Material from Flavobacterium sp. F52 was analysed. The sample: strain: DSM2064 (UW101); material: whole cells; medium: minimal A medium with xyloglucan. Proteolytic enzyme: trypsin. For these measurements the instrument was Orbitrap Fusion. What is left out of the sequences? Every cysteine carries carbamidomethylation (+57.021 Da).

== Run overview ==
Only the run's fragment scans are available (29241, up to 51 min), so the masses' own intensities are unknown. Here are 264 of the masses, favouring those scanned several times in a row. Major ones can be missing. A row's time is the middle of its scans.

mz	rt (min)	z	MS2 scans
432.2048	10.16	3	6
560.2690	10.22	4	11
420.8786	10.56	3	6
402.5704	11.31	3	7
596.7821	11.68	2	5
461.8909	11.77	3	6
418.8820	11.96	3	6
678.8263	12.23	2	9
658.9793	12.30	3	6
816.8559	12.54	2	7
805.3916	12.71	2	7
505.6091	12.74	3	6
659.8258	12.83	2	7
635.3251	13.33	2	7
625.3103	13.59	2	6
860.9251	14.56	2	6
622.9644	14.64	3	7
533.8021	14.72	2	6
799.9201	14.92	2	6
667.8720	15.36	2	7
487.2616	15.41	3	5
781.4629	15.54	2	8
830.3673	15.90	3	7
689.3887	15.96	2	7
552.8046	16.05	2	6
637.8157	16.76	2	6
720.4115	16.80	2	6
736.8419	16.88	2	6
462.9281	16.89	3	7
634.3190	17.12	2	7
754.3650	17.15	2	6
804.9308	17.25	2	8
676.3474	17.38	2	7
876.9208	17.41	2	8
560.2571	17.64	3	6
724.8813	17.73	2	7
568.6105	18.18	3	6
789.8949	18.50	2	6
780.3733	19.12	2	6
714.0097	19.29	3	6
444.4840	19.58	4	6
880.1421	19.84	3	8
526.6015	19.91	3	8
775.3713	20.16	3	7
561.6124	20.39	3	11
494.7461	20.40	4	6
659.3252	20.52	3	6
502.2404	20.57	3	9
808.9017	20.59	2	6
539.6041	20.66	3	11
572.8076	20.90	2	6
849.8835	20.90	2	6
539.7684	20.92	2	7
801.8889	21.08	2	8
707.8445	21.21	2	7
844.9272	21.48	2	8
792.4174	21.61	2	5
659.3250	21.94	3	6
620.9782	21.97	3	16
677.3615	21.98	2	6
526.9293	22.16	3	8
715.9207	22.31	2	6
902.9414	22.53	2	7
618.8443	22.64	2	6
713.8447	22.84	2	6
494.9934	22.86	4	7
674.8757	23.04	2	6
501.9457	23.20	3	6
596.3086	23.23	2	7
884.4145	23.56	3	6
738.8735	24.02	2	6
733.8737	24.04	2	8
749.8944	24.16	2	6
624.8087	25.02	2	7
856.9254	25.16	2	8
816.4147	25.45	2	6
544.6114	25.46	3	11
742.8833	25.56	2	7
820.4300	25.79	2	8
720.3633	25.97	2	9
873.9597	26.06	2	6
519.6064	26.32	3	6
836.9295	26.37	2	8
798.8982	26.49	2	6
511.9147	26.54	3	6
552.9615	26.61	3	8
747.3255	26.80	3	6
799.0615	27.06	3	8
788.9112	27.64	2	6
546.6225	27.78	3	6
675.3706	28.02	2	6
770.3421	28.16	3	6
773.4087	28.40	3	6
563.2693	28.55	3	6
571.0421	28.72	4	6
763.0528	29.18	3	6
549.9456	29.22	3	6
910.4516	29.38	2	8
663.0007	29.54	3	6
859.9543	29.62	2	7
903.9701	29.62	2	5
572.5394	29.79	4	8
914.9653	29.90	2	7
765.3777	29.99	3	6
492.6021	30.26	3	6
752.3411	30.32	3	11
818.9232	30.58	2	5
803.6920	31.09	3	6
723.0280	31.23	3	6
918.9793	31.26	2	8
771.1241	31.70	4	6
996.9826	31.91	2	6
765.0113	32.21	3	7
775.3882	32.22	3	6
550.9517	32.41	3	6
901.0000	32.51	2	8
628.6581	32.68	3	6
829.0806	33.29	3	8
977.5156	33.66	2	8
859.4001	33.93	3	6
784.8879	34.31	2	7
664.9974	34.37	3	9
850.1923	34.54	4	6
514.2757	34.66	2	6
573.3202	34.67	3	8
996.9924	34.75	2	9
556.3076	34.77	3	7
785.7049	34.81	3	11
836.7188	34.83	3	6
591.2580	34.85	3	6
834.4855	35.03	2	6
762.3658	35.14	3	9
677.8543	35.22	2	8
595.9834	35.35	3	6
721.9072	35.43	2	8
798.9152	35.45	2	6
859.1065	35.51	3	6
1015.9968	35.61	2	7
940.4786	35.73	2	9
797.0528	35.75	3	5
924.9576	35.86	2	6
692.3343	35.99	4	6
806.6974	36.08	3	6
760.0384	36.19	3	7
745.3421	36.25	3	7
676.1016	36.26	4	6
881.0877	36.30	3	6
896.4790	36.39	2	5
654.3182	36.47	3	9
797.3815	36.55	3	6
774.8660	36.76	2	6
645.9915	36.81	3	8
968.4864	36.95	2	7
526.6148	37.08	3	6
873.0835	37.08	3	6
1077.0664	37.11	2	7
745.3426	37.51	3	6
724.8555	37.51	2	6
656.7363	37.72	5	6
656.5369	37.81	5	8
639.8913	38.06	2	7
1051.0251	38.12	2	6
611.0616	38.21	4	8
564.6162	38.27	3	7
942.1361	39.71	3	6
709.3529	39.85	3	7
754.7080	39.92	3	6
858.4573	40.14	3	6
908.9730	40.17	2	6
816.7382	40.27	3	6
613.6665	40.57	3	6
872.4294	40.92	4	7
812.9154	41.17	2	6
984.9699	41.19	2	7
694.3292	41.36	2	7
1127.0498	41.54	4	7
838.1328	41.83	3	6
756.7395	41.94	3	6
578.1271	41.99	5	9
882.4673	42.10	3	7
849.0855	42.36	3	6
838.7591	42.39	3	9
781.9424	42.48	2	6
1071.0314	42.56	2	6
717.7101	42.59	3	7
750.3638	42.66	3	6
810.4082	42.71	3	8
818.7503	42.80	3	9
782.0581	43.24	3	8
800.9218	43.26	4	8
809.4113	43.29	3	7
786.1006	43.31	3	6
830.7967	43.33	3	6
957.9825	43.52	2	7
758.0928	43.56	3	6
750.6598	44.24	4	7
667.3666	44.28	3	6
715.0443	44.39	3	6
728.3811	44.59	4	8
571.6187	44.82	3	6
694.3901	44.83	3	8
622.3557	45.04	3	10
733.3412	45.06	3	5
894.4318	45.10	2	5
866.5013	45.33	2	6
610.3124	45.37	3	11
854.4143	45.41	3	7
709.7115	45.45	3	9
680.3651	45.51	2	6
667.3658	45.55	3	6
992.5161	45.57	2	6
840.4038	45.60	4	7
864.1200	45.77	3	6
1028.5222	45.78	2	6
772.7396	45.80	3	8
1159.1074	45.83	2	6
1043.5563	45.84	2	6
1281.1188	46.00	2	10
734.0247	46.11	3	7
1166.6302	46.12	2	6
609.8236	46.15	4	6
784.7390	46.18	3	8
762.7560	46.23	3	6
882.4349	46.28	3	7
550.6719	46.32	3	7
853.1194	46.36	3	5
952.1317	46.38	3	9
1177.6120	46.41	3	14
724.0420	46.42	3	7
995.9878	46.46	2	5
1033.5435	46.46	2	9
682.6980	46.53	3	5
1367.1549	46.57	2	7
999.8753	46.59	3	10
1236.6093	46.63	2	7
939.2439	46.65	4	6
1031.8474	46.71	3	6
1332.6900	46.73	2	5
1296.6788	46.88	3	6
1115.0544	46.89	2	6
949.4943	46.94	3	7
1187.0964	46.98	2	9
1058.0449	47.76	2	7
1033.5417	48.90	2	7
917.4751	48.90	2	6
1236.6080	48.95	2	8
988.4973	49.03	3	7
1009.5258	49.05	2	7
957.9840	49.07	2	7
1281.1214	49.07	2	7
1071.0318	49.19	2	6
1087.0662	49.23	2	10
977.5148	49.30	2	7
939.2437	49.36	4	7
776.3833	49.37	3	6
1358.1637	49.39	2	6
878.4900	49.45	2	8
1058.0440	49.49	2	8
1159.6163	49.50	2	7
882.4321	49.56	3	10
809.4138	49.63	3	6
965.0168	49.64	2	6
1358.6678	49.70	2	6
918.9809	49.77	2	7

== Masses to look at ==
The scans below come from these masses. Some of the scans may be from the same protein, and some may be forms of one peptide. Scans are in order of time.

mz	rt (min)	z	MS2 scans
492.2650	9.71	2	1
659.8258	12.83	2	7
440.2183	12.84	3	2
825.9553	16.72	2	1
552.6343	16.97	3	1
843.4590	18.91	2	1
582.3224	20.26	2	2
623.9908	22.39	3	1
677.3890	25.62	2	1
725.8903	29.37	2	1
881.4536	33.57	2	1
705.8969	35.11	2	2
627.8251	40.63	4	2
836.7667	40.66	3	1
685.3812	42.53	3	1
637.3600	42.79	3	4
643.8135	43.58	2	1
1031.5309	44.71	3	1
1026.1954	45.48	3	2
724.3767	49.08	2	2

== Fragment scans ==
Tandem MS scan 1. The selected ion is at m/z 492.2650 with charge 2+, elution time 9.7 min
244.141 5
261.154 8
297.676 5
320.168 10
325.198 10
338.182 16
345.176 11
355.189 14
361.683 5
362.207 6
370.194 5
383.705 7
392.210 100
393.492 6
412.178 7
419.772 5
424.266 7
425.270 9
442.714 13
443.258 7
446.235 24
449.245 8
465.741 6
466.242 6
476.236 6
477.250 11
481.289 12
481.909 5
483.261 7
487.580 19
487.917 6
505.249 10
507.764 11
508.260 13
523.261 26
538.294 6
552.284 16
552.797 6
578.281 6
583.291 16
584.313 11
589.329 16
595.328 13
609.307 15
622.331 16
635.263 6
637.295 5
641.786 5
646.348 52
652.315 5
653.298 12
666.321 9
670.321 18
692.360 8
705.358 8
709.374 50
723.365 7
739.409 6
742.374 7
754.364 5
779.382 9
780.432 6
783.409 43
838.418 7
Candidates:
* SLHGQVTNK (almost certain, 99%)
Fragment assignments: 261.154 y2, 320.168 b3-H2O, 338.182 b3, 345.176 y3-NH3, 362.207 y3, 392.210 y7^2, 443.258 y4-H2O, 483.261 parent-H2O^2, 505.249 b5-H2O, 523.261 b5, 589.329 y5, 622.331 b6, 646.348 y6, 705.358 b7-H2O, 723.365 b7, 783.409 y7

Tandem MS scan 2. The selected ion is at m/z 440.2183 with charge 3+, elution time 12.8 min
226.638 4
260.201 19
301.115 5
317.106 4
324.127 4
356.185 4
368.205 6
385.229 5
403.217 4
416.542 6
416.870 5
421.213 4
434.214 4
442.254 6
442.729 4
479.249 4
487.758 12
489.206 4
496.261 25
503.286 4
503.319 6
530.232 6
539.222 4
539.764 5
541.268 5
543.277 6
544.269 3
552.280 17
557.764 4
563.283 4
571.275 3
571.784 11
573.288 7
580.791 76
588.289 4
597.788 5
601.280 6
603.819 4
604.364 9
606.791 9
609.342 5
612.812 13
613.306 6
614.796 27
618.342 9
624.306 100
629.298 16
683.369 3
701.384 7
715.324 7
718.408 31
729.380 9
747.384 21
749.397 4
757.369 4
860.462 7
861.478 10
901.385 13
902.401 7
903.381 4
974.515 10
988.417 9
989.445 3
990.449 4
Candidates:
* ASGENLEDKDIK (almost certain, 99%)
Fragment assignments: 260.201 y2, 301.115 int GEN, 416.542 y11^3, 434.214 parent-H2O^3, 479.249 y8-NH3^2, 487.758 y8^2, 503.319 y4, 530.232 b10^2, 543.277 y9-H2O^2, 552.280 y9^2, 571.784 y10-H2O^2, 580.791 y10^2, 618.342 y5, 624.306 y11^2, 729.380 y6-H2O, 747.384 y6, 860.462 y7, 974.515 y8

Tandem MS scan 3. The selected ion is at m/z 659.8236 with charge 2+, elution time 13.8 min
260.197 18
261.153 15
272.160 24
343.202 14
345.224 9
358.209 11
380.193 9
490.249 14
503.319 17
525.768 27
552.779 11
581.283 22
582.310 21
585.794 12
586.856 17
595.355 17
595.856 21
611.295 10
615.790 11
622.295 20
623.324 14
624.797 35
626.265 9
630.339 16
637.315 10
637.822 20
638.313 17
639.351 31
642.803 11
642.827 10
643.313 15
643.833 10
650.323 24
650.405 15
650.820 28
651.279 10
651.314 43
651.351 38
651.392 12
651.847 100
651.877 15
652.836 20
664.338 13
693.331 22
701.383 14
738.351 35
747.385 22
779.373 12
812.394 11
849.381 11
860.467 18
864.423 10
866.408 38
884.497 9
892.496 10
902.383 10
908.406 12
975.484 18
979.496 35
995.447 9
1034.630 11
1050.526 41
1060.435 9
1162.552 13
The same neutral mass as scan 2, in a different charge state. Recurring here: that scan's y2, y4, y6 and y7.
Candidates:
* ASGENLEDKDIK (highly likely, 90%)
Fragment assignments: 260.197 y2, 503.319 y4, 615.790 y11-NH3^2, 650.820 parent-H2O^2, 651.314 parent-NH3^2, 747.385 y6, 860.467 y7

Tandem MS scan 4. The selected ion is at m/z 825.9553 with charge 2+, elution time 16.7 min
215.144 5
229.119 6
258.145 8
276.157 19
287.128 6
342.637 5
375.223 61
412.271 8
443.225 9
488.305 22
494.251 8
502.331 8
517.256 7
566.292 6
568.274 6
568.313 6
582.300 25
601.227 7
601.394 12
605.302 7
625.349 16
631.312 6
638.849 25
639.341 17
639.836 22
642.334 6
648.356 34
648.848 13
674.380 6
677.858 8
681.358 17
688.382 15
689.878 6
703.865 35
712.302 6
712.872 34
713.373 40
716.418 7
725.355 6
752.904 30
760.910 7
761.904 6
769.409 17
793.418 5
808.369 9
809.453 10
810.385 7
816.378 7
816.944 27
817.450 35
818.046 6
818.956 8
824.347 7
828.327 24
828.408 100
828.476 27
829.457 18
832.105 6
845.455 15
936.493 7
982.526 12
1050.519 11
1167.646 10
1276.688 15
Candidates:
* IIEQGKHEDLIVEK (almost certain, 99%)
From: ATP-binding cassette, subfamily B (lmrA, A0AAC9CXH8, Flavobacterium anhuiense)
Fragment assignments: 229.119 int DL, 258.145 y2-H2O, 276.157 y2, 375.223 y3, 443.225 int EQGK, 488.305 y4, 517.256 b9-NH3^2, 582.300 b10^2, 601.394 y5, 638.849 b11^2, 639.341 y11-H2O^2, 639.836 y11-NH3^2, 648.356 y11^2, 688.382 b12^2, 703.865 y12-H2O^2, 712.872 y12^2, 713.373 y12^2+i, 716.418 y6, 752.904 b13^2, 760.910 y13-NH3^2, 769.409 y13^2, 816.944 parent-H2O^2, 817.450 parent-NH3^2, 845.455 y7, 982.526 y8, 1050.519 b9, 1167.646 y10, 1276.688 b11

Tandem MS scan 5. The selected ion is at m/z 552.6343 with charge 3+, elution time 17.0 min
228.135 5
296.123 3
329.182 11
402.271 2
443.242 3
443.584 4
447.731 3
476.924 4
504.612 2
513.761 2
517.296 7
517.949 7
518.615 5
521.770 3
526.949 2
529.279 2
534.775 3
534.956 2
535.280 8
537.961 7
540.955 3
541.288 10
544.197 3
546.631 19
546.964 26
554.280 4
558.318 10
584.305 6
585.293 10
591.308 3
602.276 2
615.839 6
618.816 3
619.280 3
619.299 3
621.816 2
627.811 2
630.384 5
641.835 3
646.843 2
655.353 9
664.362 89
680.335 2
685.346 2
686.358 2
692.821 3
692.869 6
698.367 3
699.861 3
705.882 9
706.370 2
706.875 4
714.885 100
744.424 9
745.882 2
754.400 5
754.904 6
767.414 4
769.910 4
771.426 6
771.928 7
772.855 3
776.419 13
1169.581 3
Candidates:
* NLTPDKDKNIDAAIK (almost certain, 99%)
Fragment assignments: 228.135 b2, 329.182 b3, 402.271 y4, 443.242 y12^3, 447.731 b8-H2O^2, 476.924 y13^3, 513.761 b9^2, 517.296 y5, 546.631 parent-H2O^3, 546.964 parent-NH3^3, 558.318 y10^2, 584.305 int PDKDK, 615.839 y11^2, 618.816 b11-H2O^2, 619.299 b11-NH3^2, 627.811 b11^2, 630.384 y6, 655.353 y12-H2O^2, 664.362 y12^2, 705.882 y13-H2O^2, 706.370 y13-NH3^2, 714.885 y13^2, 744.424 y7, 771.426 y14^2, 771.928 y14^2+i

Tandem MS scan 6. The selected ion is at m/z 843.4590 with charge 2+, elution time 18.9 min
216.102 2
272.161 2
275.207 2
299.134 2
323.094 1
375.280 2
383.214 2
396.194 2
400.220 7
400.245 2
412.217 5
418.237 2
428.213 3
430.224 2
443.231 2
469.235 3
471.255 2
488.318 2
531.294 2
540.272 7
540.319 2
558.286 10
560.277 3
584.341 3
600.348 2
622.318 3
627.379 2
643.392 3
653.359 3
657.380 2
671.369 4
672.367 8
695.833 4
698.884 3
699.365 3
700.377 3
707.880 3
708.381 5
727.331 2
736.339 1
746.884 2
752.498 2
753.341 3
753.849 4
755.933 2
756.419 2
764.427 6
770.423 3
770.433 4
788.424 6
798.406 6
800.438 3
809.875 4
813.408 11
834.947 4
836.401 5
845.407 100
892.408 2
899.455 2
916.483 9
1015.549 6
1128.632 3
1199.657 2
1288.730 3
Candidates:
* SAIQSAIVQGNENVKK (almost certain, 99%)
Fragment assignments: 272.161 b3, 275.207 y2, 400.220 b4, 469.235 b5-H2O, 471.255 int ENVK, 488.318 y4, 540.272 b6-H2O, 558.286 b6, 600.348 y11^2, 653.359 b7-H2O, 671.369 b7, 698.884 y13-H2O^2, 699.365 y13-NH3^2, 707.880 y13^2, 708.381 y13^2+i, 764.427 y14^2, 770.433 b8, 788.424 y7, 834.947 parent-NH3^2, 899.455 y8-NH3, 916.483 y8, 1015.549 y9, 1128.632 y10, 1199.657 y11

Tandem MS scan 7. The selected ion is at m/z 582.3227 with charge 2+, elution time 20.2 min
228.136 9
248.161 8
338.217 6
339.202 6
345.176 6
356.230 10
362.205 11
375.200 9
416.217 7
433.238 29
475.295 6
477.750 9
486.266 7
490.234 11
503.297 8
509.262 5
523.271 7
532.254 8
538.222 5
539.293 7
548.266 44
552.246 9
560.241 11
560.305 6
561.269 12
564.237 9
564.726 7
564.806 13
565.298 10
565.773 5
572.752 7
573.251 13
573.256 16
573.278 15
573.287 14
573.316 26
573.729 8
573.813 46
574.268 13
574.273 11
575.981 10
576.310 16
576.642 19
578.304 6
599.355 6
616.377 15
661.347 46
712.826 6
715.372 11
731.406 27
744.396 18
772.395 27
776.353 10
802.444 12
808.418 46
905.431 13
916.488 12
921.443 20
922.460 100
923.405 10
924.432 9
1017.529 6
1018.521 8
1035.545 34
Candidates:
* KLNFIDANTK (almost certain, 99%)
Fragment assignments: 248.161 y2, 338.217 b3-H2O, 339.202 b3-NH3, 345.176 y3-NH3, 356.230 b3, 362.205 y3, 375.200 int LNF, 416.217 y4-NH3, 433.238 y4, 486.266 b4-NH3, 503.297 b4, 509.262 b9^2, 548.266 y5, 573.316 parent-H2O^2, 573.813 parent-NH3^2, 599.355 b5-NH3, 616.377 b5, 661.347 y6, 731.406 b6, 802.444 b7, 808.418 y7, 905.431 y8-NH3, 916.488 b8, 922.460 y8, 1017.529 b9, 1018.521 y9-NH3, 1035.545 y9

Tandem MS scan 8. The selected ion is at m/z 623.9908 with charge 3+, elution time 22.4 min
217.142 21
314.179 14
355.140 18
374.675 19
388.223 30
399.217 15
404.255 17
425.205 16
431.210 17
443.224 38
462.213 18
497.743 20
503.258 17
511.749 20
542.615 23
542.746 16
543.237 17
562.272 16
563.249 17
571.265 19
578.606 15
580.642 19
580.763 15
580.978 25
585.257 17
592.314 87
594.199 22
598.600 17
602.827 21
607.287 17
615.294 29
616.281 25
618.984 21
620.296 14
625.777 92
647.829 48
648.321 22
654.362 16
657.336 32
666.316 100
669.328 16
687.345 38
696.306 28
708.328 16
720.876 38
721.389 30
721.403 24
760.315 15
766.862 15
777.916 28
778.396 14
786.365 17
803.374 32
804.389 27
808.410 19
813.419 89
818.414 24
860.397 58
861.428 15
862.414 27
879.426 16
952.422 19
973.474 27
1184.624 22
Candidates:
* MIANKEPIIGHYDVNR (almost certain, 99%)
Fragment assignments: 314.179 int ANK, 388.223 y3, 443.224 int ANKE, 503.258 y4, 542.615 y14^3, 592.314 y10^2, 602.827 b11^2, 647.829 y11-H2O^2, 648.321 y5-H2O, 666.316 y5, 669.328 b6-H2O, 687.345 b6, 720.876 y12^2, 777.916 y13^2, 786.365 y6-NH3, 803.374 y6, 813.419 y14^2, 860.397 y7, 973.474 y8

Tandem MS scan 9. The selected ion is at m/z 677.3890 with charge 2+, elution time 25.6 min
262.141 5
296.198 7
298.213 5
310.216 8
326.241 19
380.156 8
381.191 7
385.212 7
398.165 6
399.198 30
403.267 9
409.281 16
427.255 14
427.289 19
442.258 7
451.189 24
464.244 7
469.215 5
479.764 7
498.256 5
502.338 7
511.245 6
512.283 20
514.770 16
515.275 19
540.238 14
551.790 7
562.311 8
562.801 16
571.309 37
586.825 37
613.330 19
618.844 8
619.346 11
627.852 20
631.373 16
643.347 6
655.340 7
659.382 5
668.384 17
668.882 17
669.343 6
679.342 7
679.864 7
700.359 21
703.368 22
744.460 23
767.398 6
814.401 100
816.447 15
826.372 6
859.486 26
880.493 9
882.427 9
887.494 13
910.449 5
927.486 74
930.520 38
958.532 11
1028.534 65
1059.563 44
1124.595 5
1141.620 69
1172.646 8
Candidates:
* VILTLNSTIHDK (almost certain, 99%)
Fragment assignments: 262.141 y2, 326.241 b3, 381.191 y3-H2O, 399.198 y3, 409.281 b4-H2O, 427.289 b4, 464.244 y8^2, 512.283 y4, 514.770 y9^2, 515.275 y9^2+i, 562.311 y10-H2O^2, 562.801 y10-NH3^2, 571.309 y10^2, 613.330 y5, 618.844 y11-H2O^2, 619.346 y11-NH3^2, 627.852 y11^2, 668.384 parent-H2O^2, 668.882 parent-NH3^2, 700.359 y6, 814.401 y7, 910.449 y8-NH3, 927.486 y8, 1028.534 y9, 1124.595 y10-NH3, 1141.620 y10

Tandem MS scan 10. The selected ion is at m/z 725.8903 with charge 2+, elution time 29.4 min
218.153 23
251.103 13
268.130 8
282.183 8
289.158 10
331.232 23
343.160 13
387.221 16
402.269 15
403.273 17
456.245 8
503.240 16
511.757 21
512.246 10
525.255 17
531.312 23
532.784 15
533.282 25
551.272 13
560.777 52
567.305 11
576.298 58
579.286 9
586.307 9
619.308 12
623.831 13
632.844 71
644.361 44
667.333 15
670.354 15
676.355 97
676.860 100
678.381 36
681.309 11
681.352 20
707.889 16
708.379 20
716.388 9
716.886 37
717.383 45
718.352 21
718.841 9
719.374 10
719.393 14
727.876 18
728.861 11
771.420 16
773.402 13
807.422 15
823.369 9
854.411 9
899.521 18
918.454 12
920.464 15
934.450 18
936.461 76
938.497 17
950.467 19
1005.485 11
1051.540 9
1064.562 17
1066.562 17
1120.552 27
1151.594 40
Candidates:
* VSLSKEEFEALAK (almost certain, 99%)
From: Histidine triad (HIT) protein (NU08_3760, A0A444VUZ2, Flavobacterium anhuiense)
Fragment assignments: 218.153 y2, 282.183 b3-H2O, 331.232 y3, 387.221 b4, 402.269 y4, 525.255 b9^2, 531.312 y5, 532.784 y9^2, 560.777 b10^2, 576.298 y10^2, 623.831 y11-H2O^2, 632.844 y11^2, 644.361 b6, 676.355 y12^2, 676.860 y12^2+i, 678.381 y6, 716.886 parent-H2O^2, 717.383 parent-NH3^2, 773.402 b7, 807.422 y7, 918.454 y8-H2O, 920.464 b8, 936.461 y8, 1064.562 y9, 1120.552 b10, 1151.594 y10

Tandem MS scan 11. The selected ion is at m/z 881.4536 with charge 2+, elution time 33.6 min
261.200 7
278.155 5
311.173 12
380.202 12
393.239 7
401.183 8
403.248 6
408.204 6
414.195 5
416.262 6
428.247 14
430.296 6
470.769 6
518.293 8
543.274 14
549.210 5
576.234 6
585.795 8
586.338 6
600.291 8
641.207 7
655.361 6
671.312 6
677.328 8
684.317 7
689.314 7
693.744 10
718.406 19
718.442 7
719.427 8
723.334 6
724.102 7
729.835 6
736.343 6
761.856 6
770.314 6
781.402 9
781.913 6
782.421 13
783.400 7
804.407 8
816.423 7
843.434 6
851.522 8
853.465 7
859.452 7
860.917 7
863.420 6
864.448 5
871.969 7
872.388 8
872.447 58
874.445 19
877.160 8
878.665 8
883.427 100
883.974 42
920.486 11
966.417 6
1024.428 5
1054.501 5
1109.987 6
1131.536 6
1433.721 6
Candidates:
* EAKVDGELMASLGNSIK (almost certain, 99%)
Fragment assignments: 311.173 b3-H2O, 428.247 b4, 518.293 y5, 543.274 b5, 600.291 b6, 718.406 y7, 781.402 y15^2, 872.447 parent-H2O^2, 920.486 y9, 1131.536 b11, 1433.721 y14

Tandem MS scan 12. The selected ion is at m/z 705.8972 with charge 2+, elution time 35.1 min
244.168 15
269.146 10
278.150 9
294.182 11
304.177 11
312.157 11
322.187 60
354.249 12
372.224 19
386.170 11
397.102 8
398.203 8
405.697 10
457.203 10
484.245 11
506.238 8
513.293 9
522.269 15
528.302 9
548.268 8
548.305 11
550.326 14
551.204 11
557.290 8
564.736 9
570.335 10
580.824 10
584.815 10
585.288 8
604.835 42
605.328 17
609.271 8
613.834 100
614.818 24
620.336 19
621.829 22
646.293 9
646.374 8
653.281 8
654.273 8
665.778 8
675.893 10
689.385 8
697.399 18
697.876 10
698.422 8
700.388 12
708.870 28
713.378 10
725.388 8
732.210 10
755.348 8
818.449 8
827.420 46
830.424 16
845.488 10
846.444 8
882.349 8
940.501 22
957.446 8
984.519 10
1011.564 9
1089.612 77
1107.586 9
Candidates:
* ALHPFFNIVQPK (almost certain, 99%)
Fragment assignments: 244.168 y2, 304.177 b3-H2O, 322.187 b3, 372.224 y3, 405.697 b7-NH3^2, 506.238 int PFFN, 522.269 int FFNI, 548.305 b5-H2O, 605.328 y10-NH3^2, 613.834 y10^2, 698.422 y6, 713.378 b6, 827.420 b7, 845.488 y7, 940.501 b8, 1089.612 y9

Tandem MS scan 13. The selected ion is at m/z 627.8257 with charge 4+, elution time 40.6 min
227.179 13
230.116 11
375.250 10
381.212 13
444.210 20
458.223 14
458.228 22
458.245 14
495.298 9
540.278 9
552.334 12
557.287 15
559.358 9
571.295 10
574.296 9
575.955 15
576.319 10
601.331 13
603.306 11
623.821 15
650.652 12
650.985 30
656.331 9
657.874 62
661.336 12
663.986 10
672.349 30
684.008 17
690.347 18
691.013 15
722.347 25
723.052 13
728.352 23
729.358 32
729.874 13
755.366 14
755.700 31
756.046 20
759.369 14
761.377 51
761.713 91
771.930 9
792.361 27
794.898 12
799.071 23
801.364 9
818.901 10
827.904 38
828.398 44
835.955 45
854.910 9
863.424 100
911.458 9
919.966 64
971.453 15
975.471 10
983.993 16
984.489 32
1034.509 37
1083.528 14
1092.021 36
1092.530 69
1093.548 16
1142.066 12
Candidates:
* ILVDTQLAEEEKEKMEQLFSK (highly likely, 90%)
* ILVDTQLAEEEKEKM[+15.9949]EQLFAK (less likely, 5%)
More than one sequence is compatible with the scan.
Fragment assignments (top candidate): 227.179 b2, 381.212 y3, 444.210 int VDTQ, 458.223 int DTQL, 575.955 y14^3, 656.331 y16^3, 672.349 b17^3, 690.347 y11-NH3^2, 728.352 y18^3, 761.377 y19^3, 761.713 y19^3+i, 799.071 y20^3, 818.901 y13-H2O^2, 827.904 y13^2, 854.910 y14-NH3^2, 863.424 y14^2, 911.458 y15-NH3^2, 919.966 y15^2, 975.471 y16-NH3^2, 983.993 y16^2, 984.489 y16^2+i, 1034.509 y17^2, 1083.528 y18-NH3^2, 1092.021 y18^2, 1092.530 y18^2+i

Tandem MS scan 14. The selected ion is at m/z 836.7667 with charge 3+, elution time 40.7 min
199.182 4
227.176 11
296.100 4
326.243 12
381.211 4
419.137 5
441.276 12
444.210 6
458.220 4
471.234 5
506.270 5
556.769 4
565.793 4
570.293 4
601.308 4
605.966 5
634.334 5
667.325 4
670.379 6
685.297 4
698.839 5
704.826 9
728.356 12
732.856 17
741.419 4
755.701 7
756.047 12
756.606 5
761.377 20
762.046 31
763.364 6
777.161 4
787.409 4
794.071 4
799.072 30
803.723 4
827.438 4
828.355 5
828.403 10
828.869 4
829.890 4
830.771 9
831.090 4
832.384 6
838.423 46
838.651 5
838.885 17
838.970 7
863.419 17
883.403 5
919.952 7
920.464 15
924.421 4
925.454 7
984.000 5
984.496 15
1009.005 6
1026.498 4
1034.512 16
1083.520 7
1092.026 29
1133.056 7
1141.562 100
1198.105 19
The same neutral mass as scan 13, at another charge and at about the same time. Shared peaks include that scan's y14^2, y15^2, y16^2, y17^2, y18^2, y18^3, y19^3 and y20^3.
Candidates:
* ILVDTQLAEEEKEKMEQLFSK (highly likely, 95%)
Fragment assignments: 199.182 a2, 227.176 b2, 326.243 b3, 381.211 y3, 441.276 b4, 444.210 int VDTQ, 570.293 y9^2, 634.334 y10^2, 670.379 b6, 728.356 y18^3, 761.377 y19^3, 799.072 y20^3, 830.771 parent-H2O^3, 831.090 parent-NH3^3, 863.419 y14^2, 919.952 y15^2, 984.000 y16^2, 1034.512 y17^2, 1083.520 y18-NH3^2, 1092.026 y18^2, 1133.056 y19-NH3^2, 1141.562 y19^2, 1198.105 y20^2

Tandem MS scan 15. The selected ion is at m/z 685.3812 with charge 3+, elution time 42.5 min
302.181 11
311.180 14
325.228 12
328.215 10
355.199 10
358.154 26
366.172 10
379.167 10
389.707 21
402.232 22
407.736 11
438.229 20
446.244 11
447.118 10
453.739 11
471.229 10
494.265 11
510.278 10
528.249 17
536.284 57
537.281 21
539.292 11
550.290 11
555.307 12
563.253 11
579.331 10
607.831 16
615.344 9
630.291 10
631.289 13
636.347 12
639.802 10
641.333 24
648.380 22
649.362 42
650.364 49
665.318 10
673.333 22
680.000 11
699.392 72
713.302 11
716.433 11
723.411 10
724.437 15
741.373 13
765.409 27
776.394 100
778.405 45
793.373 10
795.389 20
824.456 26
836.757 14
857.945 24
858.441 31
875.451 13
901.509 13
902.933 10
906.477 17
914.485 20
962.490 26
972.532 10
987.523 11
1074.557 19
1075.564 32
Candidates:
* ILLGEMPLLSYTALHPSAK (almost certain, 99%)
Fragment assignments: 402.232 y4, 494.265 y9^2, 539.292 y5, 699.392 y13^2, 723.411 y7, 824.456 y8, 857.945 y16^2, 858.441 y16^2+i, 914.485 y17^2, 987.523 y9, 1074.557 y10

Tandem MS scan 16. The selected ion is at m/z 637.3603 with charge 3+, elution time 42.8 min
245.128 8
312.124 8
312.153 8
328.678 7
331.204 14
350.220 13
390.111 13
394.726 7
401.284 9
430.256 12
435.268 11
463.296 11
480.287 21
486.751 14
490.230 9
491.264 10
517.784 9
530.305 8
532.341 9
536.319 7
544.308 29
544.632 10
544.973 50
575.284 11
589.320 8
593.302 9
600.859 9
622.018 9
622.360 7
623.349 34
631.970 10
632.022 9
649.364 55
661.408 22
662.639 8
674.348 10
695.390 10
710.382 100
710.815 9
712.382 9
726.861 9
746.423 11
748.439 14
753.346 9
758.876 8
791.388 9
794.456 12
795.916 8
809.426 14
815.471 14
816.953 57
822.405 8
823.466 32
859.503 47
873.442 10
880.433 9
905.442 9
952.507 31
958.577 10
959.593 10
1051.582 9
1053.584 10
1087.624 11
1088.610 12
Candidates:
* IHVIDAPIVEISSTFIR (almost certain, 99%)
From: Probable nicotinate-nucleotide adenylyltransferase (nadD, A0ABY0LD74, Flavobacterium anhuiense)
Fragment assignments: 350.220 b3, 430.256 b8^2, 435.268 y3, 463.296 b4, 517.784 y9-NH3^2, 536.319 y4, 544.308 b10^2, 600.859 b11^2, 622.360 y11-H2O^2, 623.349 y5, 649.364 b6, 710.382 y6, 746.423 b7, 823.466 y7, 859.503 b8, 952.507 y8, 958.577 b9, 1051.582 y9, 1087.624 b10

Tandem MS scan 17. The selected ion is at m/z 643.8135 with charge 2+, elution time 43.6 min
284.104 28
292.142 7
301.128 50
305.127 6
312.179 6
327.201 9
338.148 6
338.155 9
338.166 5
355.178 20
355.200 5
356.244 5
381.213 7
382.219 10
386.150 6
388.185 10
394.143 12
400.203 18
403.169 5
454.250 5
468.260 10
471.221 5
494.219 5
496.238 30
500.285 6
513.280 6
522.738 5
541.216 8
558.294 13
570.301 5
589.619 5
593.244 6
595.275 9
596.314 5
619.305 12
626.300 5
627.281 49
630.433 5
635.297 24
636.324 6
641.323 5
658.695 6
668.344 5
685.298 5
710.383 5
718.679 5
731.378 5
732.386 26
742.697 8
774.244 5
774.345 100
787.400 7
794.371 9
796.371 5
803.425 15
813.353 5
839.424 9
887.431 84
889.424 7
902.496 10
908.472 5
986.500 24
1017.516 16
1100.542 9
Candidates:
* WNVLFMDFSK (almost certain, 99%)
Fragment assignments: 284.104 b2-NH3, 301.128 b2, 327.201 int NVL, 381.213 y3, 394.143 int FMD, 400.203 b3, 496.238 y4, 513.280 b4, 627.281 y5, 635.297 parent-NH3^2, 774.345 y6, 887.431 y7, 986.500 y8, 1100.542 y9

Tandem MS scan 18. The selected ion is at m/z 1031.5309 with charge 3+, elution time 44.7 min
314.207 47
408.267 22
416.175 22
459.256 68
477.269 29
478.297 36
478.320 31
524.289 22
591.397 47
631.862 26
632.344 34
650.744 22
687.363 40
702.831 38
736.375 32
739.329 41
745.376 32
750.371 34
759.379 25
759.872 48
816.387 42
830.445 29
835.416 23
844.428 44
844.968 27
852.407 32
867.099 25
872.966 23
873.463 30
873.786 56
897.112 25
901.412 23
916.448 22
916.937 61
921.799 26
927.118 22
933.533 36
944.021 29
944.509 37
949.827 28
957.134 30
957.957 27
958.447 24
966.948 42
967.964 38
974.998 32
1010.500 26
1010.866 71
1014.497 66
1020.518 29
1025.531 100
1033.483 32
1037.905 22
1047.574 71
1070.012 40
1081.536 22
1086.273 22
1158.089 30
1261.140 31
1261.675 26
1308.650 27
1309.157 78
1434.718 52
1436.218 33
Candidates:
* LISYPGFSHGM[+15.9949]PTINAETINNDILAFIK (highly likely, 90%)
Fragment assignments: 314.207 b3, 416.175 int NAET, 459.256 b4-H2O, 477.269 b4, 478.297 y4, 524.289 y9^2, 591.397 y5, 687.363 y12-NH3^2, 702.831 b13^2, 750.371 b14-H2O^2, 759.379 b14^2, 816.387 b15^2, 844.968 y15^2, 916.448 b17^2, 933.533 y8, 944.021 y17^2, 957.957 b18-H2O^2, 958.447 b18-NH3^2, 966.948 b18^2, 1014.497 b19-H2O^2, 1025.531 parent-H2O^3, 1047.574 y9, 1158.089 y21^2, 1308.650 y24^2, 1309.157 y24^2+i

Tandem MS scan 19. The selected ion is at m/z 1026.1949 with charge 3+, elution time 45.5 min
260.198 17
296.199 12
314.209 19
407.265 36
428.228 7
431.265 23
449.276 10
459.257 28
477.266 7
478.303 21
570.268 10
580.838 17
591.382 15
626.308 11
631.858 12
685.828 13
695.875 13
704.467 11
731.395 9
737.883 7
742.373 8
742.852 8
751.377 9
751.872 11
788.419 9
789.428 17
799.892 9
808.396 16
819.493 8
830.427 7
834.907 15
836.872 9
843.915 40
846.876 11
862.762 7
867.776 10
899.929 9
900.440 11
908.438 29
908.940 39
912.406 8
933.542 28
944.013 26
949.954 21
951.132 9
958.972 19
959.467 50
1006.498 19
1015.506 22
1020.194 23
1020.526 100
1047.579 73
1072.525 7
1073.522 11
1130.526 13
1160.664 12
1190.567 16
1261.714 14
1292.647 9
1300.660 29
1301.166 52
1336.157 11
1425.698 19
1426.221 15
Relative to scan 18, the neutral mass is about 16.01 Da lighter. Recurring here: scan 18's b3, b4, y4, y5, y8, y9 and y17^2. Moved by the same mass, divided by the ion's charge: that scan's b14^2 to 751.377, b15^2 to 808.396, b17^2 to 908.438, y24^2 to 1300.660.
Candidates:
* LISYPGFSHGMPTINAETINNDILAFIK (almost certain, 99%)
Fragment assignments: 260.198 y2, 296.199 y5^2, 314.209 b3, 407.265 y3, 449.276 a4, 459.257 b4-H2O, 477.266 b4, 478.303 y4, 580.838 y10^2, 591.382 y5, 685.828 b13-H2O^2, 695.875 y12^2, 704.467 y6, 731.395 y13^2, 742.373 b14-H2O^2, 751.377 b14^2, 751.872 b14^2+i, 788.419 y14^2, 799.892 b15-NH3^2, 808.396 b15^2, 819.493 y7, 834.907 b16-H2O^2, 843.915 b16^2, 899.929 b17-NH3^2, 908.438 b17^2, 908.940 b17^2+i, 933.542 y8, 944.013 y17^2, 949.954 b18-H2O^2, 958.972 b18^2, 1006.498 b19-H2O^2, 1015.506 b19^2, 1020.194 parent-H2O^3, 1020.526 parent-NH3^3, 1047.579 y9, 1072.525 b20^2, 1160.664 y10, 1190.567 b11, 1261.714 y11, 1300.660 y24^2, 1301.166 y24^2+i, 1425.698 y26^2

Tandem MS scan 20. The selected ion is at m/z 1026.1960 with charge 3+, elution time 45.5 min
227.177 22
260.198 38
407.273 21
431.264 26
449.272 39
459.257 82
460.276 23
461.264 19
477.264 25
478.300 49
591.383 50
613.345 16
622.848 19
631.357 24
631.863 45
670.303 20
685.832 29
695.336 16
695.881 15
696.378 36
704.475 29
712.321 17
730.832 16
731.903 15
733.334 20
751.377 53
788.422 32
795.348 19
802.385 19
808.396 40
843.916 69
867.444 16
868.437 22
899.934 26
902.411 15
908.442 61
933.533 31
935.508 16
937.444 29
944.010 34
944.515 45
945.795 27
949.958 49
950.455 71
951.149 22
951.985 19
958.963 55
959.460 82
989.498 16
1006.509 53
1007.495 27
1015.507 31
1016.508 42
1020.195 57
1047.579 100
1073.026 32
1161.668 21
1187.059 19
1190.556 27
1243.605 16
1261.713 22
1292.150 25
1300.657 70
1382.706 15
The same precursor as scan 19 and at about the same time. Recurring here: that scan's y6, y8, y9, y11, y12^2, y14^2, y17^2 and y24^2.
Candidates:
* LISYPGFSHGMPTINAETINNDILAFIK (almost certain, 99%)
Fragment assignments: 227.177 b2, 260.198 y2, 449.272 a4, 459.257 b4-H2O, 477.264 b4, 478.300 y4, 591.383 y5, 613.345 b6-H2O, 622.848 y11-NH3^2, 685.832 b13-H2O^2, 695.881 y12^2, 704.475 y6, 751.377 b14^2, 788.422 y14^2, 808.396 b15^2, 843.916 b16^2, 899.934 b17-NH3^2, 908.442 b17^2, 933.533 y8, 935.508 y17-NH3^2, 944.010 y17^2, 944.515 y17^2+i, 949.958 b18-H2O^2, 950.455 b18-NH3^2, 958.963 b18^2, 959.460 b18^2+i, 1006.509 b19-H2O^2, 1015.507 b19^2, 1020.195 parent-H2O^3, 1047.579 y9, 1187.059 b22^2, 1190.556 b11, 1243.605 b23^2, 1261.713 y11, 1292.150 y24-NH3^2, 1300.657 y24^2

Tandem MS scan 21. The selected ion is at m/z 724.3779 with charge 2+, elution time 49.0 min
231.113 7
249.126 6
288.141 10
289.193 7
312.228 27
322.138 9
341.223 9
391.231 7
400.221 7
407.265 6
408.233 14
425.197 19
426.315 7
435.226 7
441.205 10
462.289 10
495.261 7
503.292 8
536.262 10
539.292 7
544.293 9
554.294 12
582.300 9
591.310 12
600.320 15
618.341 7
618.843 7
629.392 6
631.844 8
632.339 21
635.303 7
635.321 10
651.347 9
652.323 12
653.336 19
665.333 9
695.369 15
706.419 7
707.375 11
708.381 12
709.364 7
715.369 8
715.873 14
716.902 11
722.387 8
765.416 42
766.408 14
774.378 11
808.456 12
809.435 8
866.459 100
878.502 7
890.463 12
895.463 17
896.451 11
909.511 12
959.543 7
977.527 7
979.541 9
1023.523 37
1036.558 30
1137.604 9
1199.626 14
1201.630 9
Candidates:
* FTYGLTLNLDYK (almost certain, 99%)
Fragment assignments: 231.113 b2-H2O, 249.126 b2, 322.138 int TYG, 425.197 y3, 554.294 a5, 582.300 b5, 591.310 y10-H2O^2, 600.320 y10^2, 635.303 y5-NH3, 652.323 y5, 665.333 b6-H2O, 715.369 parent-H2O^2, 715.873 parent-NH3^2, 765.416 y6, 866.459 y7, 979.541 y8, 1036.558 y9, 1199.626 y10

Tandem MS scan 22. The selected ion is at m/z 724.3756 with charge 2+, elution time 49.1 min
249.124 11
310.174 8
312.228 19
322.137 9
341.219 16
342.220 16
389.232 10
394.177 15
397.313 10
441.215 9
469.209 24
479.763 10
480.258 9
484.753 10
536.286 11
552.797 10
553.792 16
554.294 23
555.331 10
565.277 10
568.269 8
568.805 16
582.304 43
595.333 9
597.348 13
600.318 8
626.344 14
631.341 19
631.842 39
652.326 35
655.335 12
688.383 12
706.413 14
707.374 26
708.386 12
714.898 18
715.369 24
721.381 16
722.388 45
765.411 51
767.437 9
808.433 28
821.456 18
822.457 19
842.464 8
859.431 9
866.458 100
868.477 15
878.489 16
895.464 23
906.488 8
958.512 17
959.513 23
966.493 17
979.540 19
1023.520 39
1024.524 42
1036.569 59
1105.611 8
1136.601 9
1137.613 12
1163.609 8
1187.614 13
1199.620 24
The same precursor as scan 21 and at about the same time. The peaks in common include scan 21's b2, y5, y6, y7, y8, y9, y10 and y10^2.
Candidates:
* FTYGLTLNLDYK (almost certain, 99%)
Fragment assignments: 249.124 b2, 310.174 y2, 322.137 int TYG, 341.219 int LNL, 394.177 b3-H2O, 469.209 b4, 600.318 y10^2, 652.326 y5, 715.369 parent-H2O^2, 765.411 y6, 866.458 y7, 979.540 y8, 1036.569 y9, 1199.620 y10

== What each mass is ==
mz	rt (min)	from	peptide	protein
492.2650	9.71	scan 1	SLHGQVTNK	-
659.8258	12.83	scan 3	ASGENLEDKDIK	-
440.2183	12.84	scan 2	ASGENLEDKDIK	-
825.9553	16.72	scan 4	IIEQGKHEDLIVEK	lmrA
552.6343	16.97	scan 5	NLTPDKDKNIDAAIK	-
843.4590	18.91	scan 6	SAIQSAIVQGNENVKK	-
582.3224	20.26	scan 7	KLNFIDANTK	-
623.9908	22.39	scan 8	MIANKEPIIGHYDVNR	-
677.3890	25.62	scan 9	VILTLNSTIHDK	-
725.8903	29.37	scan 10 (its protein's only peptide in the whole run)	VSLSKEEFEALAK	Histidine triad (HIT) protein (A0A444VUZ2) (rests on one peptide)
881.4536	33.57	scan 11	EAKVDGELMASLGNSIK	-
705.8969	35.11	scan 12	ALHPFFNIVQPK	-
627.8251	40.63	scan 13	ILVDTQLAEEEKEKMEQLFSK	-
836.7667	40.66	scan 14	ILVDTQLAEEEKEKMEQLFSK	-
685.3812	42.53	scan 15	ILLGEMPLLSYTALHPSAK	-
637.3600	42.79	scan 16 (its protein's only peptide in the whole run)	IHVIDAPIVEISSTFIR	nadD (rests on one peptide)
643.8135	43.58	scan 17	WNVLFMDFSK	-
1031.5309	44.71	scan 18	LISYPGFSHGM[+15.9949]PTINAETINNDILAFIK	-
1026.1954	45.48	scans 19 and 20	LISYPGFSHGMPTINAETINNDILAFIK	-
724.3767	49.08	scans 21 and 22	FTYGLTLNLDYK	-